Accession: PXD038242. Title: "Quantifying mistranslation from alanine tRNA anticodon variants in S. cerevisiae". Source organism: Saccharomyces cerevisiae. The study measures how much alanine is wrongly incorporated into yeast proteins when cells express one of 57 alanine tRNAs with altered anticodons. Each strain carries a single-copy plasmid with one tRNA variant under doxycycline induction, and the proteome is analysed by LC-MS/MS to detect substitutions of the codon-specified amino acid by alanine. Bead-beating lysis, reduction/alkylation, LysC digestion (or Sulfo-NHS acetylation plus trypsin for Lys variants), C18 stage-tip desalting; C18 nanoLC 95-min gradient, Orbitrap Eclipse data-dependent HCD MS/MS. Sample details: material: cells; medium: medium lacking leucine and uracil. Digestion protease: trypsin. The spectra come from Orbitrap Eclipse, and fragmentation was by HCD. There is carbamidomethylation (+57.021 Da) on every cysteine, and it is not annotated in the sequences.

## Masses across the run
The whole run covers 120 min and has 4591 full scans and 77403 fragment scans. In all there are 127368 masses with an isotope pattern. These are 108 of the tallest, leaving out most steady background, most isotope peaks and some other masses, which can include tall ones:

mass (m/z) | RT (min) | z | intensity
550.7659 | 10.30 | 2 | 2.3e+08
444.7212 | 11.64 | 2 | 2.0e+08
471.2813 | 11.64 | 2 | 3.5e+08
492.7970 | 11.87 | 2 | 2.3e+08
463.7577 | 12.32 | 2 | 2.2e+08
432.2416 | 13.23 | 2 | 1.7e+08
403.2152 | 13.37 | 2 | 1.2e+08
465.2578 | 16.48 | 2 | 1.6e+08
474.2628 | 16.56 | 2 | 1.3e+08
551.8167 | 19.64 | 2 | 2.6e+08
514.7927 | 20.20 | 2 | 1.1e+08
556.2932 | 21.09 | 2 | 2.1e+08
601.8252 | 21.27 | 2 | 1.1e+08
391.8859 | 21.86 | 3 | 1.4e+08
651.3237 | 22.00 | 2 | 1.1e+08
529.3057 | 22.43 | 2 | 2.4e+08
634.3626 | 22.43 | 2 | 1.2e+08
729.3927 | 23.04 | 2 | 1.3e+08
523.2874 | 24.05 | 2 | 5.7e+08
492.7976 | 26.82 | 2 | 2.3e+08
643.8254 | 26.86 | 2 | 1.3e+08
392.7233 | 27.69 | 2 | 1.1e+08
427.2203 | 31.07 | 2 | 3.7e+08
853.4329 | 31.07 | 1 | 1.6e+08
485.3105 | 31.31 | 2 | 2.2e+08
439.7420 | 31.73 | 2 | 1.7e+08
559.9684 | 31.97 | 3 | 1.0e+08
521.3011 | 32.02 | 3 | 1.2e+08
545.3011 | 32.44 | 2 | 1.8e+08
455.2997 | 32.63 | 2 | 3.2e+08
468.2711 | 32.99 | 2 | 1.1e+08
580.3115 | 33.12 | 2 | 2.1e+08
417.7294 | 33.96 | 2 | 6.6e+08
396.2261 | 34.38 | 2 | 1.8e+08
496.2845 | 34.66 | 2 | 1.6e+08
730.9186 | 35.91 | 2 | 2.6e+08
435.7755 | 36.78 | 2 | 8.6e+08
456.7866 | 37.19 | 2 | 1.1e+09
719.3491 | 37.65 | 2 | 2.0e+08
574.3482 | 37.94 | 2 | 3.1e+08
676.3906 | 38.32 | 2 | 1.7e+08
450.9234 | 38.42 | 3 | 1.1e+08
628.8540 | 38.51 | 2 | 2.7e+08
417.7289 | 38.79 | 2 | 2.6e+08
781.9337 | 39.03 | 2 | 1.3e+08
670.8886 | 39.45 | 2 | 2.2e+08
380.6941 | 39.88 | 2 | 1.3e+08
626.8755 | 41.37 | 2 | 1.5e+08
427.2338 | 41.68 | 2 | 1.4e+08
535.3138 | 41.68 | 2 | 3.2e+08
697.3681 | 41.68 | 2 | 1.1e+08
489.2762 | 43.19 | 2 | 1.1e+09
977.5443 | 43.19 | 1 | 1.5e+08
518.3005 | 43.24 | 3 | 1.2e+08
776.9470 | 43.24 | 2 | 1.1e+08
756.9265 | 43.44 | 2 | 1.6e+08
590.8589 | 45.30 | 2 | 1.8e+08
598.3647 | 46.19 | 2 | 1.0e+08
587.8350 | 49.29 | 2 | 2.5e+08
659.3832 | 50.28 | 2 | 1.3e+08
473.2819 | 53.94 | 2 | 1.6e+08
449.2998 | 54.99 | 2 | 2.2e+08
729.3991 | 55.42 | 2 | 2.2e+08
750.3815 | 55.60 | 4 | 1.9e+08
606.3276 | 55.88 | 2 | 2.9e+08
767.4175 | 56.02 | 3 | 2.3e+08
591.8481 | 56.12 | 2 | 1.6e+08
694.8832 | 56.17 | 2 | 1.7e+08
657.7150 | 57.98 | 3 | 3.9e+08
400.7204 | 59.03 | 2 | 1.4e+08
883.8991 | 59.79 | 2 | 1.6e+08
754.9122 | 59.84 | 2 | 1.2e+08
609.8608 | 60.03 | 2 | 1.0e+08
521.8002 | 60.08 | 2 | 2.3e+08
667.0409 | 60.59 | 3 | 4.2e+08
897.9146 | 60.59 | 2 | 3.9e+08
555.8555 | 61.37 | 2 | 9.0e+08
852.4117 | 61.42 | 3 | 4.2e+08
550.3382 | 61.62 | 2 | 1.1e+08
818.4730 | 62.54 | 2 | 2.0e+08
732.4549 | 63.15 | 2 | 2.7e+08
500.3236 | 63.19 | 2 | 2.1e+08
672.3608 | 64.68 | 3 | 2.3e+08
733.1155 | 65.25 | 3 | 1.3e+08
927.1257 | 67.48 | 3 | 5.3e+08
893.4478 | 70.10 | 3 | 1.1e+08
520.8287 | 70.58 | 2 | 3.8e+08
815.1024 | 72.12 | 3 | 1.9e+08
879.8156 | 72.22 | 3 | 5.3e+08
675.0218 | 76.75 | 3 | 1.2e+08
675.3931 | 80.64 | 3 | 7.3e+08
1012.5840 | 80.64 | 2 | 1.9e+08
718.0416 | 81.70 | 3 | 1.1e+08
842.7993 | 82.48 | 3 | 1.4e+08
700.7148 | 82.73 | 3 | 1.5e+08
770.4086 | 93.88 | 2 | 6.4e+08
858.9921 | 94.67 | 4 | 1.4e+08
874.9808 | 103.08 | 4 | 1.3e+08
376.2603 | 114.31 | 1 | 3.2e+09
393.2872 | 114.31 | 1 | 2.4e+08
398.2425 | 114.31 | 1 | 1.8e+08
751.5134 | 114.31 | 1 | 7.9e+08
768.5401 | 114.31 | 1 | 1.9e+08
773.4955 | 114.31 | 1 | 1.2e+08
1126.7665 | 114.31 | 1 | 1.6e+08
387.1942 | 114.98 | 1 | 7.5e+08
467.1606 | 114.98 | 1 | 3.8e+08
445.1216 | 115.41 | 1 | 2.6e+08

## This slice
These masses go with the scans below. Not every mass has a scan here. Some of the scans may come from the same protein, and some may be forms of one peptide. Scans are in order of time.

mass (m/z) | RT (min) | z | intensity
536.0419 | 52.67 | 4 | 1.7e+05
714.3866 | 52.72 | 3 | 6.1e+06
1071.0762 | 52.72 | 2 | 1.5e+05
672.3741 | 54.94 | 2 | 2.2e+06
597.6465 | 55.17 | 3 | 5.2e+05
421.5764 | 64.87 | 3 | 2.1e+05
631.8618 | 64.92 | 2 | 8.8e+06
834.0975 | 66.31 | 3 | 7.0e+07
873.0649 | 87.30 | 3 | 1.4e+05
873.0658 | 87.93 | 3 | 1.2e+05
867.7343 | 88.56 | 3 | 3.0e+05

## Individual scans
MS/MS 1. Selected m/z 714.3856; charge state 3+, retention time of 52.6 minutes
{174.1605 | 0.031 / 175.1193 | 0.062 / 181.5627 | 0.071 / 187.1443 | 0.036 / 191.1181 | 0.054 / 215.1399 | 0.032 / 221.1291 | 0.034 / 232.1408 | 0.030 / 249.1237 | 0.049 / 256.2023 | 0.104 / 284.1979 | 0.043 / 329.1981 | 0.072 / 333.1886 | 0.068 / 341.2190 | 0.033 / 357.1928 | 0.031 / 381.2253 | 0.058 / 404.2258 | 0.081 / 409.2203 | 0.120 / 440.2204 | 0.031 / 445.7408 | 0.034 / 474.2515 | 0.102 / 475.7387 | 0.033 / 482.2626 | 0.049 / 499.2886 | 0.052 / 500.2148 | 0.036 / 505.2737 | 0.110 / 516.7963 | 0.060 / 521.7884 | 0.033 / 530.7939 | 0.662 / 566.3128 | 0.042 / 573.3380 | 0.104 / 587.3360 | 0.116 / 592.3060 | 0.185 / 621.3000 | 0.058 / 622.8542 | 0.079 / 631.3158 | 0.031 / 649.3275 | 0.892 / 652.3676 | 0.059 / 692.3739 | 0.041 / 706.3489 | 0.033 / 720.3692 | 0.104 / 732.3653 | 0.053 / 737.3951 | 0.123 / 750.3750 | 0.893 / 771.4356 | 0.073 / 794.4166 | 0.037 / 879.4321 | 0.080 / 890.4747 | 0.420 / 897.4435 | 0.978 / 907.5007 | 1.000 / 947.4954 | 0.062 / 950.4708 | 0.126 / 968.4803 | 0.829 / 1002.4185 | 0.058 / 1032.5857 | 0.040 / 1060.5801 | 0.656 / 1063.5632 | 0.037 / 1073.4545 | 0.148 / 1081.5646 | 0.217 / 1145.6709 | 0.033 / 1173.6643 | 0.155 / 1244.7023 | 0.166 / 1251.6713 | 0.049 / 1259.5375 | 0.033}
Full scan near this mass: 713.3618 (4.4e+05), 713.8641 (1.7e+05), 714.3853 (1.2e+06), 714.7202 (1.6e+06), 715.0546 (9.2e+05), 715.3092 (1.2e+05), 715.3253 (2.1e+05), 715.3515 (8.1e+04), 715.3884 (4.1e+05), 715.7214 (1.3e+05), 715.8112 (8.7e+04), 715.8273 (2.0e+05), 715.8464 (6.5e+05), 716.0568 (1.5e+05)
Fragment assignments: 175.1193 -> y1 +R, 232.1408 -> y2 +G, 333.1886 -> y3 +T, 404.2258 -> y4 +A, 505.2737 -> y5 +T, 592.3060 -> y6 +S, 649.3275 -> y7 +G, 750.3750 -> y8 +T, 897.4435 -> y9 +F, 968.4803 -> y10 +A, 1081.5646 -> y11 +I, 1251.6713 -> y12 +K[+42.0106], 409.2203 -> b4, 621.3000 -> b6 +PD, 720.3692 -> b7 +V, 890.4747 -> b8 +K[+42.0106], 445.7408 -> b8(2+), 1060.5801 -> b9 +K[+42.0106], 530.7939 -> b9(2+), 1173.6643 -> b10 +I, 587.3360 -> b10(2+), 1244.7023 -> b11 +A, 622.8542 -> b11(2+), 631.3158 -> y7-18, 732.3653 -> y8-18, 879.4321 -> y9-18, 440.2204 -> y9-18(2+), 950.4708 -> y10-18, 475.7387 -> y10-18(2+), 1063.5632 -> y11-18, 521.7884 -> b9-18(2+), 381.2253 -> a4, 692.3739 -> a7, 1032.5857 -> a9, 1145.6709 -> a10, 221.1291 -> int FT-28, 249.1237 -> int FT, 256.2023 -> int K[+42.0106]I-28, 284.1979 -> int K[+42.0106]I, 341.2190 -> int K[+42.0106]K[+42.0106], 482.2626 -> int PDVK[+42.0106], 652.3676 -> int PDVK[+42.0106]K[+42.0106]
Candidate: LSAHPDVK[+42.0106]K[+42.0106]IAFTGSTATGR
How sure: 90%

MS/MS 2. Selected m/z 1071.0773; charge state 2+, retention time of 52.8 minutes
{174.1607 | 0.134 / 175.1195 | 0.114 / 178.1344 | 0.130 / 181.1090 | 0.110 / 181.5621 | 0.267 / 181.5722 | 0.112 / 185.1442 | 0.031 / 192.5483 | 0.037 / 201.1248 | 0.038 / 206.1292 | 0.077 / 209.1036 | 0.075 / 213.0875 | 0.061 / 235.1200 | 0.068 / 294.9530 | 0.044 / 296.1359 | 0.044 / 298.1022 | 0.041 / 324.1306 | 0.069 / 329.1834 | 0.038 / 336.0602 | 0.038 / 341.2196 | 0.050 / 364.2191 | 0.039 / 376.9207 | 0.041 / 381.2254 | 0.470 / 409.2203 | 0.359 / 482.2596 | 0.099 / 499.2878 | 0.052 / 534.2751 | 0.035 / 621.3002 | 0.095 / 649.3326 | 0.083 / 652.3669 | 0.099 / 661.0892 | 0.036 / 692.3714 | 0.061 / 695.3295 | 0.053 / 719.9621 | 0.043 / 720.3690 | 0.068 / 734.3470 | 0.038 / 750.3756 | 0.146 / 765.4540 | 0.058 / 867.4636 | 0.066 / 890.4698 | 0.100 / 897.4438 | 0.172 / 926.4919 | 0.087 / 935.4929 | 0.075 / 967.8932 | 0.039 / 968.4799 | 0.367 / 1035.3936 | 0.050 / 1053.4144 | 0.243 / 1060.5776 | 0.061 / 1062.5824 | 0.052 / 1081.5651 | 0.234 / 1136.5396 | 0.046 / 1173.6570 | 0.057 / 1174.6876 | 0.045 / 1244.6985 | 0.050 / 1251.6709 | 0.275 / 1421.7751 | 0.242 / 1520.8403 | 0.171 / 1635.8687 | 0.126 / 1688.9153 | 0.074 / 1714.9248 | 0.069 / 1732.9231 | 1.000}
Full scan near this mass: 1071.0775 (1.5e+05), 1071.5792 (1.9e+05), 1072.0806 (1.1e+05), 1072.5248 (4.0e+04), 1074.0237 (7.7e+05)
Same neutral mass as scan 1, in a different charge state and at about the same time. The peaks in common include that scan's b11, y1, y7, y8, y9, y10, y11 and y12.
Fragment assignments: 175.1195 -> y1 +R, 649.3326 -> y7, 750.3756 -> y8 +T, 897.4438 -> y9 +F, 968.4799 -> y10 +A, 1081.5651 -> y11 +I, 1251.6709 -> y12 +K[+42.0106], 1421.7751 -> y13 +K[+42.0106], 1520.8403 -> y14 +V, 1635.8687 -> y15 +D, 1732.9231 -> y16 +P, 935.4929 -> y17(2+) +H, 201.1248 -> b2 +LS, 409.2203 -> b4 +AH, 621.3002 -> b6 +PD, 720.3690 -> b7 +V, 890.4698 -> b8 +K[+42.0106], 1060.5776 -> b9 +K[+42.0106], 1173.6570 -> b10 +I, 1244.6985 -> b11 +A, 1714.9248 -> y16-18, 926.4919 -> y17-18(2+), 381.2254 -> a4, 692.3714 -> a7, 181.1090 -> int AH-28, 209.1036 -> int AH, 213.0875 -> int PD, 235.1200 -> int HP, 296.1359 -> int SAH, 341.2196 -> int K[+42.0106]K[+42.0106], 482.2596 -> int PDVK[+42.0106], 652.3669 -> int PDVK[+42.0106]K[+42.0106], 765.4540 -> int PDVK[+42.0106]K[+42.0106]I
Candidate: LSAHPDVK[+42.0106]K[+42.0106]IAFTGSTATGR
How sure: 90%

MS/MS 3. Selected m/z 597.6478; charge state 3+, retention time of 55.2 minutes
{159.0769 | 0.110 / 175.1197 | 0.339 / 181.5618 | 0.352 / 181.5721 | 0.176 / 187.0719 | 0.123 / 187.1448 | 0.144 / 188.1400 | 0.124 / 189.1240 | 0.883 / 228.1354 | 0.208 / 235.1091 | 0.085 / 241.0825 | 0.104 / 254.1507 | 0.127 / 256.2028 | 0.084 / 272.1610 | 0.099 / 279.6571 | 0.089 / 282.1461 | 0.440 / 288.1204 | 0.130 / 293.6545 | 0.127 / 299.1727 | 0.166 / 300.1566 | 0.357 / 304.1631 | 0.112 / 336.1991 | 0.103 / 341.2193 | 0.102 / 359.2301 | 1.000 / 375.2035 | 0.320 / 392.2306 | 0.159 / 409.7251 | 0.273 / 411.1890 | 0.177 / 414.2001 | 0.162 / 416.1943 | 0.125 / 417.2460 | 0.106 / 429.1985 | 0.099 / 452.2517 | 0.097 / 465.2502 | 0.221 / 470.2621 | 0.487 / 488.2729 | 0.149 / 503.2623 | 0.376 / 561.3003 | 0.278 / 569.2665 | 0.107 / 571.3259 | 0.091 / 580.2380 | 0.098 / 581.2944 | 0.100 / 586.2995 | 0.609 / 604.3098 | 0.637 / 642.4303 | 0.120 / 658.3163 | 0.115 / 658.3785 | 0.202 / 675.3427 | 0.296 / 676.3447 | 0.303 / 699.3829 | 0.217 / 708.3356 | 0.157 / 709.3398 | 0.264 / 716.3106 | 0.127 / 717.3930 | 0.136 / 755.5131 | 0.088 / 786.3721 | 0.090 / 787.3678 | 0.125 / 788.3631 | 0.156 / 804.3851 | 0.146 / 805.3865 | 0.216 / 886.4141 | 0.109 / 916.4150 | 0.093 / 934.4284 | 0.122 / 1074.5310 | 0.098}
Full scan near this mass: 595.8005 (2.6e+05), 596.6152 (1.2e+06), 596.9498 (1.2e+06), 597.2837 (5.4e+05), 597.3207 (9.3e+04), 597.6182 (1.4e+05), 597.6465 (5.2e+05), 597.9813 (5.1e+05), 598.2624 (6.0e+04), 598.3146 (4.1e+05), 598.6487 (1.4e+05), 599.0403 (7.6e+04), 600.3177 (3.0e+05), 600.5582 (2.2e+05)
Fragment assignments: none
Candidate: unassigned

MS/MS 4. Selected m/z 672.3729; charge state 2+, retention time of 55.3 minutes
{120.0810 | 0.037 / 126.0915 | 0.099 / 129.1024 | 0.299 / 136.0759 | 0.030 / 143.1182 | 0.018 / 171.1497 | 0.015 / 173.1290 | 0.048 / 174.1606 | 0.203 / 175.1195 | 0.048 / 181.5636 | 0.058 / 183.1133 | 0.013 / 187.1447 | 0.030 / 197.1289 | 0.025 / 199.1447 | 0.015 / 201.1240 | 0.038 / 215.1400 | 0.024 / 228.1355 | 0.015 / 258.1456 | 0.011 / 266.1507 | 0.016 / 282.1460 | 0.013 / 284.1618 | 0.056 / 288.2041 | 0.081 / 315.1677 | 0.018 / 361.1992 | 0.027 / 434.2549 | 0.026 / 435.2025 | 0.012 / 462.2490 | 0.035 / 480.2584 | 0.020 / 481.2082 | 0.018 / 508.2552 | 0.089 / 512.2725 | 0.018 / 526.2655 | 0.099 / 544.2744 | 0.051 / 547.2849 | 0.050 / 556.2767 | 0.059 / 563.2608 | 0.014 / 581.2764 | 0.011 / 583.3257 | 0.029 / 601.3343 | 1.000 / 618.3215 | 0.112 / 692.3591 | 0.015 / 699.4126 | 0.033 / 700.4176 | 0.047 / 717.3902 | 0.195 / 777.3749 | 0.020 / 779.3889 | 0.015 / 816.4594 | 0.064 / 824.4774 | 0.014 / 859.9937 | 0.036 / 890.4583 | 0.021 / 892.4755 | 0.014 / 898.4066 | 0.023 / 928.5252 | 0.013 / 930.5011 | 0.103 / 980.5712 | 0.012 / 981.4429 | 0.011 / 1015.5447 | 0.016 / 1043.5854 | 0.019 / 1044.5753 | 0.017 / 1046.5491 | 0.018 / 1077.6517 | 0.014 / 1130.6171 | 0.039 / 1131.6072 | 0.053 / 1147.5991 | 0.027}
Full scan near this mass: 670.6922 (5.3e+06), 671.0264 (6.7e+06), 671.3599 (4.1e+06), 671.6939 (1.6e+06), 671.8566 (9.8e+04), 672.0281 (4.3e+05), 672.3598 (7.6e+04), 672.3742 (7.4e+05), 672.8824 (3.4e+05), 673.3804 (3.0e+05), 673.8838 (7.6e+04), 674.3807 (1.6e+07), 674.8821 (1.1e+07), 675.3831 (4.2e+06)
Fragment assignments: none
Candidate: unknown

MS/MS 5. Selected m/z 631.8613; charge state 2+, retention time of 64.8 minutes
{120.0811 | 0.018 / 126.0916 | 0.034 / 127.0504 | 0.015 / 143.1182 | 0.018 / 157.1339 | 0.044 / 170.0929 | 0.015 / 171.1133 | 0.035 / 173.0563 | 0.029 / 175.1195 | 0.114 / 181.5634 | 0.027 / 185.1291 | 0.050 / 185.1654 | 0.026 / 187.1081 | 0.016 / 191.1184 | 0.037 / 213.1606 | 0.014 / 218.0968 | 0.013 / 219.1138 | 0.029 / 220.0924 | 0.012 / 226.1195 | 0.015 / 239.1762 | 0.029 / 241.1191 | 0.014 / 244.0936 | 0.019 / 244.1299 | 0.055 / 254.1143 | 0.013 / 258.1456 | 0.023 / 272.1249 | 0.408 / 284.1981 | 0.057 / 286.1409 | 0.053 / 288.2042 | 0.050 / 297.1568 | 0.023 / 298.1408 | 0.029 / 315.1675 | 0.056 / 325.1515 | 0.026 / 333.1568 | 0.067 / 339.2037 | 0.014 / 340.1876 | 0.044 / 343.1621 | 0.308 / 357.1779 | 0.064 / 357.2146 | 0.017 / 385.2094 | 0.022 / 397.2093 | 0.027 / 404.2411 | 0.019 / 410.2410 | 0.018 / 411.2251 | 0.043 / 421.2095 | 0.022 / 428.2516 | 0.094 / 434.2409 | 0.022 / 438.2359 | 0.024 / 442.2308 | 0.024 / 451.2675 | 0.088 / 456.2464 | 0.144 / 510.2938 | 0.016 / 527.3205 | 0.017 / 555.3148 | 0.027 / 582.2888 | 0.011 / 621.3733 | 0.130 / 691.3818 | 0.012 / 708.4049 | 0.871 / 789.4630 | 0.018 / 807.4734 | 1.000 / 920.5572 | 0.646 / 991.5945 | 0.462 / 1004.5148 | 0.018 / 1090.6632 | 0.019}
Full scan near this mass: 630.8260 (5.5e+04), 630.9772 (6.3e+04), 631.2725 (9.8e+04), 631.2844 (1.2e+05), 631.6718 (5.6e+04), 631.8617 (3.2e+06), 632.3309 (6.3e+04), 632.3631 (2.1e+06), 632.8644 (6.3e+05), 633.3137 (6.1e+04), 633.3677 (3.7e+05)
Fragment assignments: 175.1195 -> y1 +R, 288.2042 -> y2 +L, 451.2675 -> y3 +Y, 621.3733 -> y4 +K[+42.0106], 708.4049 -> y5 +S, 807.4734 -> y6 +V, 404.2411 -> y6(2+), 920.5572 -> y7 +L, 991.5945 -> y8 +A, 1090.6632 -> y9 +V, 173.0563 -> b2 +GD, 272.1249 -> b3 +V, 343.1621 -> b4 +A, 456.2464 -> b5 +L, 555.3148 -> b6 +V, 434.2409 -> y3-17, 691.3818 -> y5-17, 789.4630 -> y6-18, 254.1143 -> b3-18, 325.1515 -> b4-18, 438.2359 -> b5-18, 244.1299 -> a3, 315.1675 -> a4, 428.2516 -> a5, 527.3205 -> a6, 157.1339 -> int AL-28, 171.1133 -> int VA, 185.1291 -> int AL, 185.1654 -> int LV-28, 187.1081 -> int VS, 213.1606 -> int LV, 258.1456 -> int SK[+42.0106], 284.1981 -> int VAL, 286.1409 -> int DVA, 339.2037 -> int VSK[+42.0106]-18, 357.2146 -> int VSK[+42.0106], 421.2095 -> int SK[+42.0106]Y, 126.0916 -> imm(K(ac)-17), 143.1182 -> imm(K(ac))
Candidate: GDVALVSK[+42.0106]YLR
How sure: 99%

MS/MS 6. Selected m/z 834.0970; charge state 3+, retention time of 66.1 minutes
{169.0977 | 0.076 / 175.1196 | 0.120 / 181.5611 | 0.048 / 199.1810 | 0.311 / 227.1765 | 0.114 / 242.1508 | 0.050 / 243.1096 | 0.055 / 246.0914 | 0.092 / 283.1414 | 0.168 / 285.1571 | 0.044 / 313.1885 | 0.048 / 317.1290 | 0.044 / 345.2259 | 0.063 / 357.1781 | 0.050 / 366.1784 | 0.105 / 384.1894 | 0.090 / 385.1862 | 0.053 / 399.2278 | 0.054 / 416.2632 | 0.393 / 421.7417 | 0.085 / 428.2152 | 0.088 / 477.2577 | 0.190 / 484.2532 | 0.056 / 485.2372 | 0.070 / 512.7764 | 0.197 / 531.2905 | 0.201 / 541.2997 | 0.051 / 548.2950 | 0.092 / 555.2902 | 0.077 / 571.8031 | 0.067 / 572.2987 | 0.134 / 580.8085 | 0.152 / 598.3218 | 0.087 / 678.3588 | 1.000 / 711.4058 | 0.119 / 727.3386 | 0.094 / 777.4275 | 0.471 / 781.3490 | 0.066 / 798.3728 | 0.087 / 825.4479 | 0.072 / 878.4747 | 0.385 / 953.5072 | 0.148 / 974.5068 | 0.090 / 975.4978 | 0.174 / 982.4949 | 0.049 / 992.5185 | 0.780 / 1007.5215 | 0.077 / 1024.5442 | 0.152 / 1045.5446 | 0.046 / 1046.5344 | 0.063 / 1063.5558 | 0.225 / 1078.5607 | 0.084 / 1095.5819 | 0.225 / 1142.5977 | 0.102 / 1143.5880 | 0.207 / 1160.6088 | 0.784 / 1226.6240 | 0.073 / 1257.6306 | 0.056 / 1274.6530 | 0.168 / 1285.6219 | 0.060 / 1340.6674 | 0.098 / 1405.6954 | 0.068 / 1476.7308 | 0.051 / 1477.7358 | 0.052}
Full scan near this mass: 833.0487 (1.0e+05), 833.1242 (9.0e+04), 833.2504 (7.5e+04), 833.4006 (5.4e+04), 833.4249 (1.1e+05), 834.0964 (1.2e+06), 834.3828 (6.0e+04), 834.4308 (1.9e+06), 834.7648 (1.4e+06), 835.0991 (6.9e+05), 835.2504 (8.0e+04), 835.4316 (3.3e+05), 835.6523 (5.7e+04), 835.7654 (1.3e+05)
Fragment assignments: none
Candidate: no peptide assigned

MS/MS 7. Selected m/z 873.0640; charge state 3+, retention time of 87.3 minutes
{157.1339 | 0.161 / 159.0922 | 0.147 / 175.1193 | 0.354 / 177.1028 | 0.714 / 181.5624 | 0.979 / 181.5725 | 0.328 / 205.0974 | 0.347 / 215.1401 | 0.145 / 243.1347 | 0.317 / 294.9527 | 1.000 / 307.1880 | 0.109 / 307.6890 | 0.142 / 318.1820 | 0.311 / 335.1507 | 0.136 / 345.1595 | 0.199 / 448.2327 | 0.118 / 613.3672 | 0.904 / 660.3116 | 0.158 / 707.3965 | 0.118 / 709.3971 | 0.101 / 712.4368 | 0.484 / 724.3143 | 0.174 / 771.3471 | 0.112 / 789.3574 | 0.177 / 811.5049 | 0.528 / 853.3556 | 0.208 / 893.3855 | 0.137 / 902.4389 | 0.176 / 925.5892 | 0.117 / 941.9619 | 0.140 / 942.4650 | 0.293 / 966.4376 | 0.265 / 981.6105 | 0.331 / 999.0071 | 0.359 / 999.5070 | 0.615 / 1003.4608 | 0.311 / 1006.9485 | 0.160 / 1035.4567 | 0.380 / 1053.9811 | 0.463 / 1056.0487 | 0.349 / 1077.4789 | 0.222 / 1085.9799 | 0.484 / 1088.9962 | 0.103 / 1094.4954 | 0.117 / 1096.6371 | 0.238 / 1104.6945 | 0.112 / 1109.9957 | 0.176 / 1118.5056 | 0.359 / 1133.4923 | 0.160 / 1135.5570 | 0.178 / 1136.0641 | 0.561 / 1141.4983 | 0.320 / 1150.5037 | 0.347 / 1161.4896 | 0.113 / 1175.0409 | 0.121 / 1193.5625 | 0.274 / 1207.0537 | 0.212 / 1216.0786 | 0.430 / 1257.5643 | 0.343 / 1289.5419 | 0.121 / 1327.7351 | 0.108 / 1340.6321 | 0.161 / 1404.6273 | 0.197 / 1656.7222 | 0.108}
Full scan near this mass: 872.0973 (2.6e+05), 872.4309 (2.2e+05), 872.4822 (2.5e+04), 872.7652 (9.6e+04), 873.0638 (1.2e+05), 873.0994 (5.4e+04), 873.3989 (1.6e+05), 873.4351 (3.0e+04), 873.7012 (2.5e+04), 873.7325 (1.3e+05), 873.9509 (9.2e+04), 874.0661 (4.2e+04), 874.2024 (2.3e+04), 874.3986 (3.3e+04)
Fragment assignments: 175.1193 -> y1 +R, 335.1507 -> y2 +C, 448.2327 -> y3 +L, 724.3143 -> y5 +M[+15.9949]E, 853.3556 -> y6 +E, 966.4376 -> y7 +L, 1094.4954 -> y8 +Q, 1257.5643 -> y9 +Y, 1404.6273 -> y10 +F, 771.3471 -> y11(2+) +H, 1656.7222 -> y12 +D, 893.3855 -> y13(2+) +E, 1006.9485 -> y15(2+) +NL, 1035.4567 -> y16(2+) +G, 1085.9799 -> y17(2+) +T, 1150.5037 -> y18(2+) +E, 1207.0537 -> y19(2+) +L, 205.0974 -> b2 +GF, 318.1820 -> b3 +L, 660.3116 -> y5-64, 789.3574 -> y6-64, 902.4389 -> y7-64, 1077.4789 -> y8-17, 1193.5625 -> y9-64, 1340.6321 -> y10-64, 1003.4608 -> y16-64(2+), 1053.9811 -> y17-64(2+), 1118.5056 -> y18-64(2+), 1141.4983 -> y18-18(2+), 1175.0409 -> y19-64(2+), 177.1028 -> a2
Candidate: GFLETGNLEDHFYQLEM[+15.9949]ELCR
How sure: 99%

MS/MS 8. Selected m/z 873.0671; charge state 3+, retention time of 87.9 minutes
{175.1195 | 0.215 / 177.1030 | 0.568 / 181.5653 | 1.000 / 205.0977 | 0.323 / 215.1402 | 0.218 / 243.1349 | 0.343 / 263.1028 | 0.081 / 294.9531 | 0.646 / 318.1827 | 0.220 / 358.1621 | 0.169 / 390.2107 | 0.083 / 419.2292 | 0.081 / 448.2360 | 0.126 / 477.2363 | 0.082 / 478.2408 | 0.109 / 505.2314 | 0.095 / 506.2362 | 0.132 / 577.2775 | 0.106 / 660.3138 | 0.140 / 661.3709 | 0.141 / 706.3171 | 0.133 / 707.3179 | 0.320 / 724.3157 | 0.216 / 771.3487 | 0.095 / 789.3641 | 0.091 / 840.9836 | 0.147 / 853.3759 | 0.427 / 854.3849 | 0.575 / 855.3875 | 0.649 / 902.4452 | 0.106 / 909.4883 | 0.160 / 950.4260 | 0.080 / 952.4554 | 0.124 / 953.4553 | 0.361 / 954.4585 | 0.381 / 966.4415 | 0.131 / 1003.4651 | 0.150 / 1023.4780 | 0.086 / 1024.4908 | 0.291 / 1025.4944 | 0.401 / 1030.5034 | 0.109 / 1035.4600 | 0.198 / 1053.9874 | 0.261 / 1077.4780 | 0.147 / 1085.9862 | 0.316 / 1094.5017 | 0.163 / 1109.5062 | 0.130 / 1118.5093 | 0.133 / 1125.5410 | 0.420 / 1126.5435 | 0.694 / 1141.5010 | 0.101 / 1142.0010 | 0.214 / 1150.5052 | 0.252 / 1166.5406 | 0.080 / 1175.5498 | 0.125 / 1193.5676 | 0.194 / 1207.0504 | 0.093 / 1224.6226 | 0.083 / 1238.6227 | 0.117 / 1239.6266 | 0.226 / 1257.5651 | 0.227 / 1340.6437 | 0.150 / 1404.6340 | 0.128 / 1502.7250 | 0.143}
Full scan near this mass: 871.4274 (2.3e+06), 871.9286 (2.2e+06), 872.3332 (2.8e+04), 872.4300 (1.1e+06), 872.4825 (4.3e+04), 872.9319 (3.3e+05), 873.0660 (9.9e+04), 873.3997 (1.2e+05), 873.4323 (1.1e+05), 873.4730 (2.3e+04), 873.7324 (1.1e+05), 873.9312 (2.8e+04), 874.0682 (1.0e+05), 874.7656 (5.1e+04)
The same precursor as scan 7. Shared peaks include scan 7's y8, y9, y10, y11(2+), y16(2+), y17(2+), y18(2+) and y19(2+).
Fragment assignments: 175.1195 -> y1 +R, 448.2360 -> y3 +LC, 577.2775 -> y4 +E, 724.3157 -> y5 +M[+15.9949], 966.4415 -> y7 +LE, 1094.5017 -> y8 +Q, 1257.5651 -> y9 +Y, 1404.6340 -> y10 +F, 771.3487 -> y11(2+) +H, 1035.4600 -> y16(2+), 1085.9862 -> y17(2+) +T, 1150.5052 -> y18(2+) +E, 1207.0504 -> y19(2+) +L, 205.0977 -> b2 +GF, 318.1827 -> b3 +L, 660.3138 -> y5-64, 789.3641 -> y6-64, 902.4452 -> y7-64, 1030.5034 -> y8-64, 1077.4780 -> y8-17, 1193.5676 -> y9-64, 1340.6437 -> y10-64, 1003.4651 -> y16-64(2+), 1053.9874 -> y17-64(2+), 1118.5093 -> y18-64(2+), 1141.5010 -> y18-18(2+), 177.1030 -> a2, 358.1621 -> int LED, 1142.0010 -> y18-18(2+) isotope
Candidate: GFLETGNLEDHFYQLEM[+15.9949]ELCR
How sure: 99%

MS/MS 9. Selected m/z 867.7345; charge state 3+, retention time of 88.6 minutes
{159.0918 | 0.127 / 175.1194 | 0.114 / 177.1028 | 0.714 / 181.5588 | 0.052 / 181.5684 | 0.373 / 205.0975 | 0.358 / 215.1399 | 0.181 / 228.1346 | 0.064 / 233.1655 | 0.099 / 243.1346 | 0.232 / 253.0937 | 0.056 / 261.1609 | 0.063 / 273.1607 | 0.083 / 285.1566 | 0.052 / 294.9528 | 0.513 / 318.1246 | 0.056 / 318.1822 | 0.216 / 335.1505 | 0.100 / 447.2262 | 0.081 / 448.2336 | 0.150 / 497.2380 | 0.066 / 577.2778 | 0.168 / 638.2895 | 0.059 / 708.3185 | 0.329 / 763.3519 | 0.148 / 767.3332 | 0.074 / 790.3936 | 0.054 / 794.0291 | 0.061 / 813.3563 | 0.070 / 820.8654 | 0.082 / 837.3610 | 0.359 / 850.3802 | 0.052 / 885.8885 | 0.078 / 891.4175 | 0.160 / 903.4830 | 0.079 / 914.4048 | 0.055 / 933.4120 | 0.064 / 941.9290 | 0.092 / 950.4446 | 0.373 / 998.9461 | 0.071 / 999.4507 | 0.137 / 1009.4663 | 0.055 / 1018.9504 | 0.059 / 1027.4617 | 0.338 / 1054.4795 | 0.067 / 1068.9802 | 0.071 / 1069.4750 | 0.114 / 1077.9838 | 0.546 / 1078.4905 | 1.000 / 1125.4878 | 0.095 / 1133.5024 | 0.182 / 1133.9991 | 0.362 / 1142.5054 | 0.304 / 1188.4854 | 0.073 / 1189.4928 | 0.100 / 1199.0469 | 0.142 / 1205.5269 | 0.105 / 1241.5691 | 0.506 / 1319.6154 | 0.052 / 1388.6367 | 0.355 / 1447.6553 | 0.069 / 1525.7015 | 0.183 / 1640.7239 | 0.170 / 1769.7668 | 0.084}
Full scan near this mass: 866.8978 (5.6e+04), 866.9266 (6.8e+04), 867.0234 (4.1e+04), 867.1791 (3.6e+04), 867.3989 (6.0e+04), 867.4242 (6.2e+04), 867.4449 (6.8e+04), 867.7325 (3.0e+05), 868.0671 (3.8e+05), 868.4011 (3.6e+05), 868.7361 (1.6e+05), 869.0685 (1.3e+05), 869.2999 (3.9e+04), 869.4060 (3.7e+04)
Against scan 7, the neutral mass is about 15.99 Da lighter. Recurring here: that scan's b2, b3, y1, y2 and y3. Shifted by that mass: scan 7's y5 to 708.3185, y6 to 837.3610, y7 to 950.4446, y9 to 1241.5691, y10 to 1388.6367.
Fragment assignments: 175.1194 -> y1 +R, 335.1505 -> y2 +C, 448.2336 -> y3 +L, 577.2778 -> y4 +E, 708.3185 -> y5 +M, 837.3610 -> y6 +E, 950.4446 -> y7 +L, 1241.5691 -> y9 +YQ, 1388.6367 -> y10 +F, 1525.7015 -> y11 +H, 763.3519 -> y11(2+), 1640.7239 -> y12 +D, 820.8654 -> y12(2+), 1769.7668 -> y13 +E, 941.9290 -> y14(2+) +L, 998.9461 -> y15(2+) +N, 1027.4617 -> y16(2+) +G, 1077.9838 -> y17(2+) +T, 1142.5054 -> y18(2+) +E, 1199.0469 -> y19(2+) +L, 205.0975 -> b2 +GF, 318.1822 -> b3 +L, 447.2262 -> b4 +E, 318.1246 -> y2-17, 933.4120 -> y7-17, 1018.9504 -> y16-17(2+), 1069.4750 -> y17-17(2+), 1133.5024 -> y18-18(2+), 1205.5269 -> b20-17(2+), 177.1028 -> a2, 215.1399 -> int LE-28, 228.1346 -> int NL, 233.1655 -> int FL-28, 243.1346 -> int LE, 253.0937 -> int DH, 261.1609 -> int FL, 285.1566 -> int GNL, 999.4507 -> y15(2+) isotope, 1078.4905 -> y17(2+) isotope, 1133.9991 -> y18-18(2+) isotope
Candidate: GFLETGNLEDHFYQLEMELCR
How sure: 99%

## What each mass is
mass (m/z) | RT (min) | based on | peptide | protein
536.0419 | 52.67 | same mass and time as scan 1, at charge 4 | LSAHPDVK[+42.0106]K[+42.0106]IAFTGSTATGR | ALD5
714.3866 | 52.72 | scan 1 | LSAHPDVK[+42.0106]K[+42.0106]IAFTGSTATGR | ALD5
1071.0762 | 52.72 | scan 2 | LSAHPDVK[+42.0106]K[+42.0106]IAFTGSTATGR | ALD5
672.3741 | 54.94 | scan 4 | unknown | -
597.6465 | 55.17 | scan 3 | unknown | -
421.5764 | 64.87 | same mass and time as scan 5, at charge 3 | GDVALVSK[+42.0106]YLR | ALD5
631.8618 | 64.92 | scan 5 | GDVALVSK[+42.0106]YLR | ALD5
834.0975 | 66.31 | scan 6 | unknown | -
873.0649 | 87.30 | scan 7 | GFLETGNLEDHFYQLEM[+15.9949]ELCR | VMA6
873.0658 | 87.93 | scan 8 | GFLETGNLEDHFYQLEM[+15.9949]ELCR | VMA6
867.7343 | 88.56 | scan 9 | GFLETGNLEDHFYQLEMELCR | VMA6

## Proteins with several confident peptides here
- Scans 1, 2 and 5: 2 peptides of Aldehyde dehydrogenase 5, mitochondrial (ALD5, P40047). These scans cover residues 141-151 and 253-272 of its 520 residues.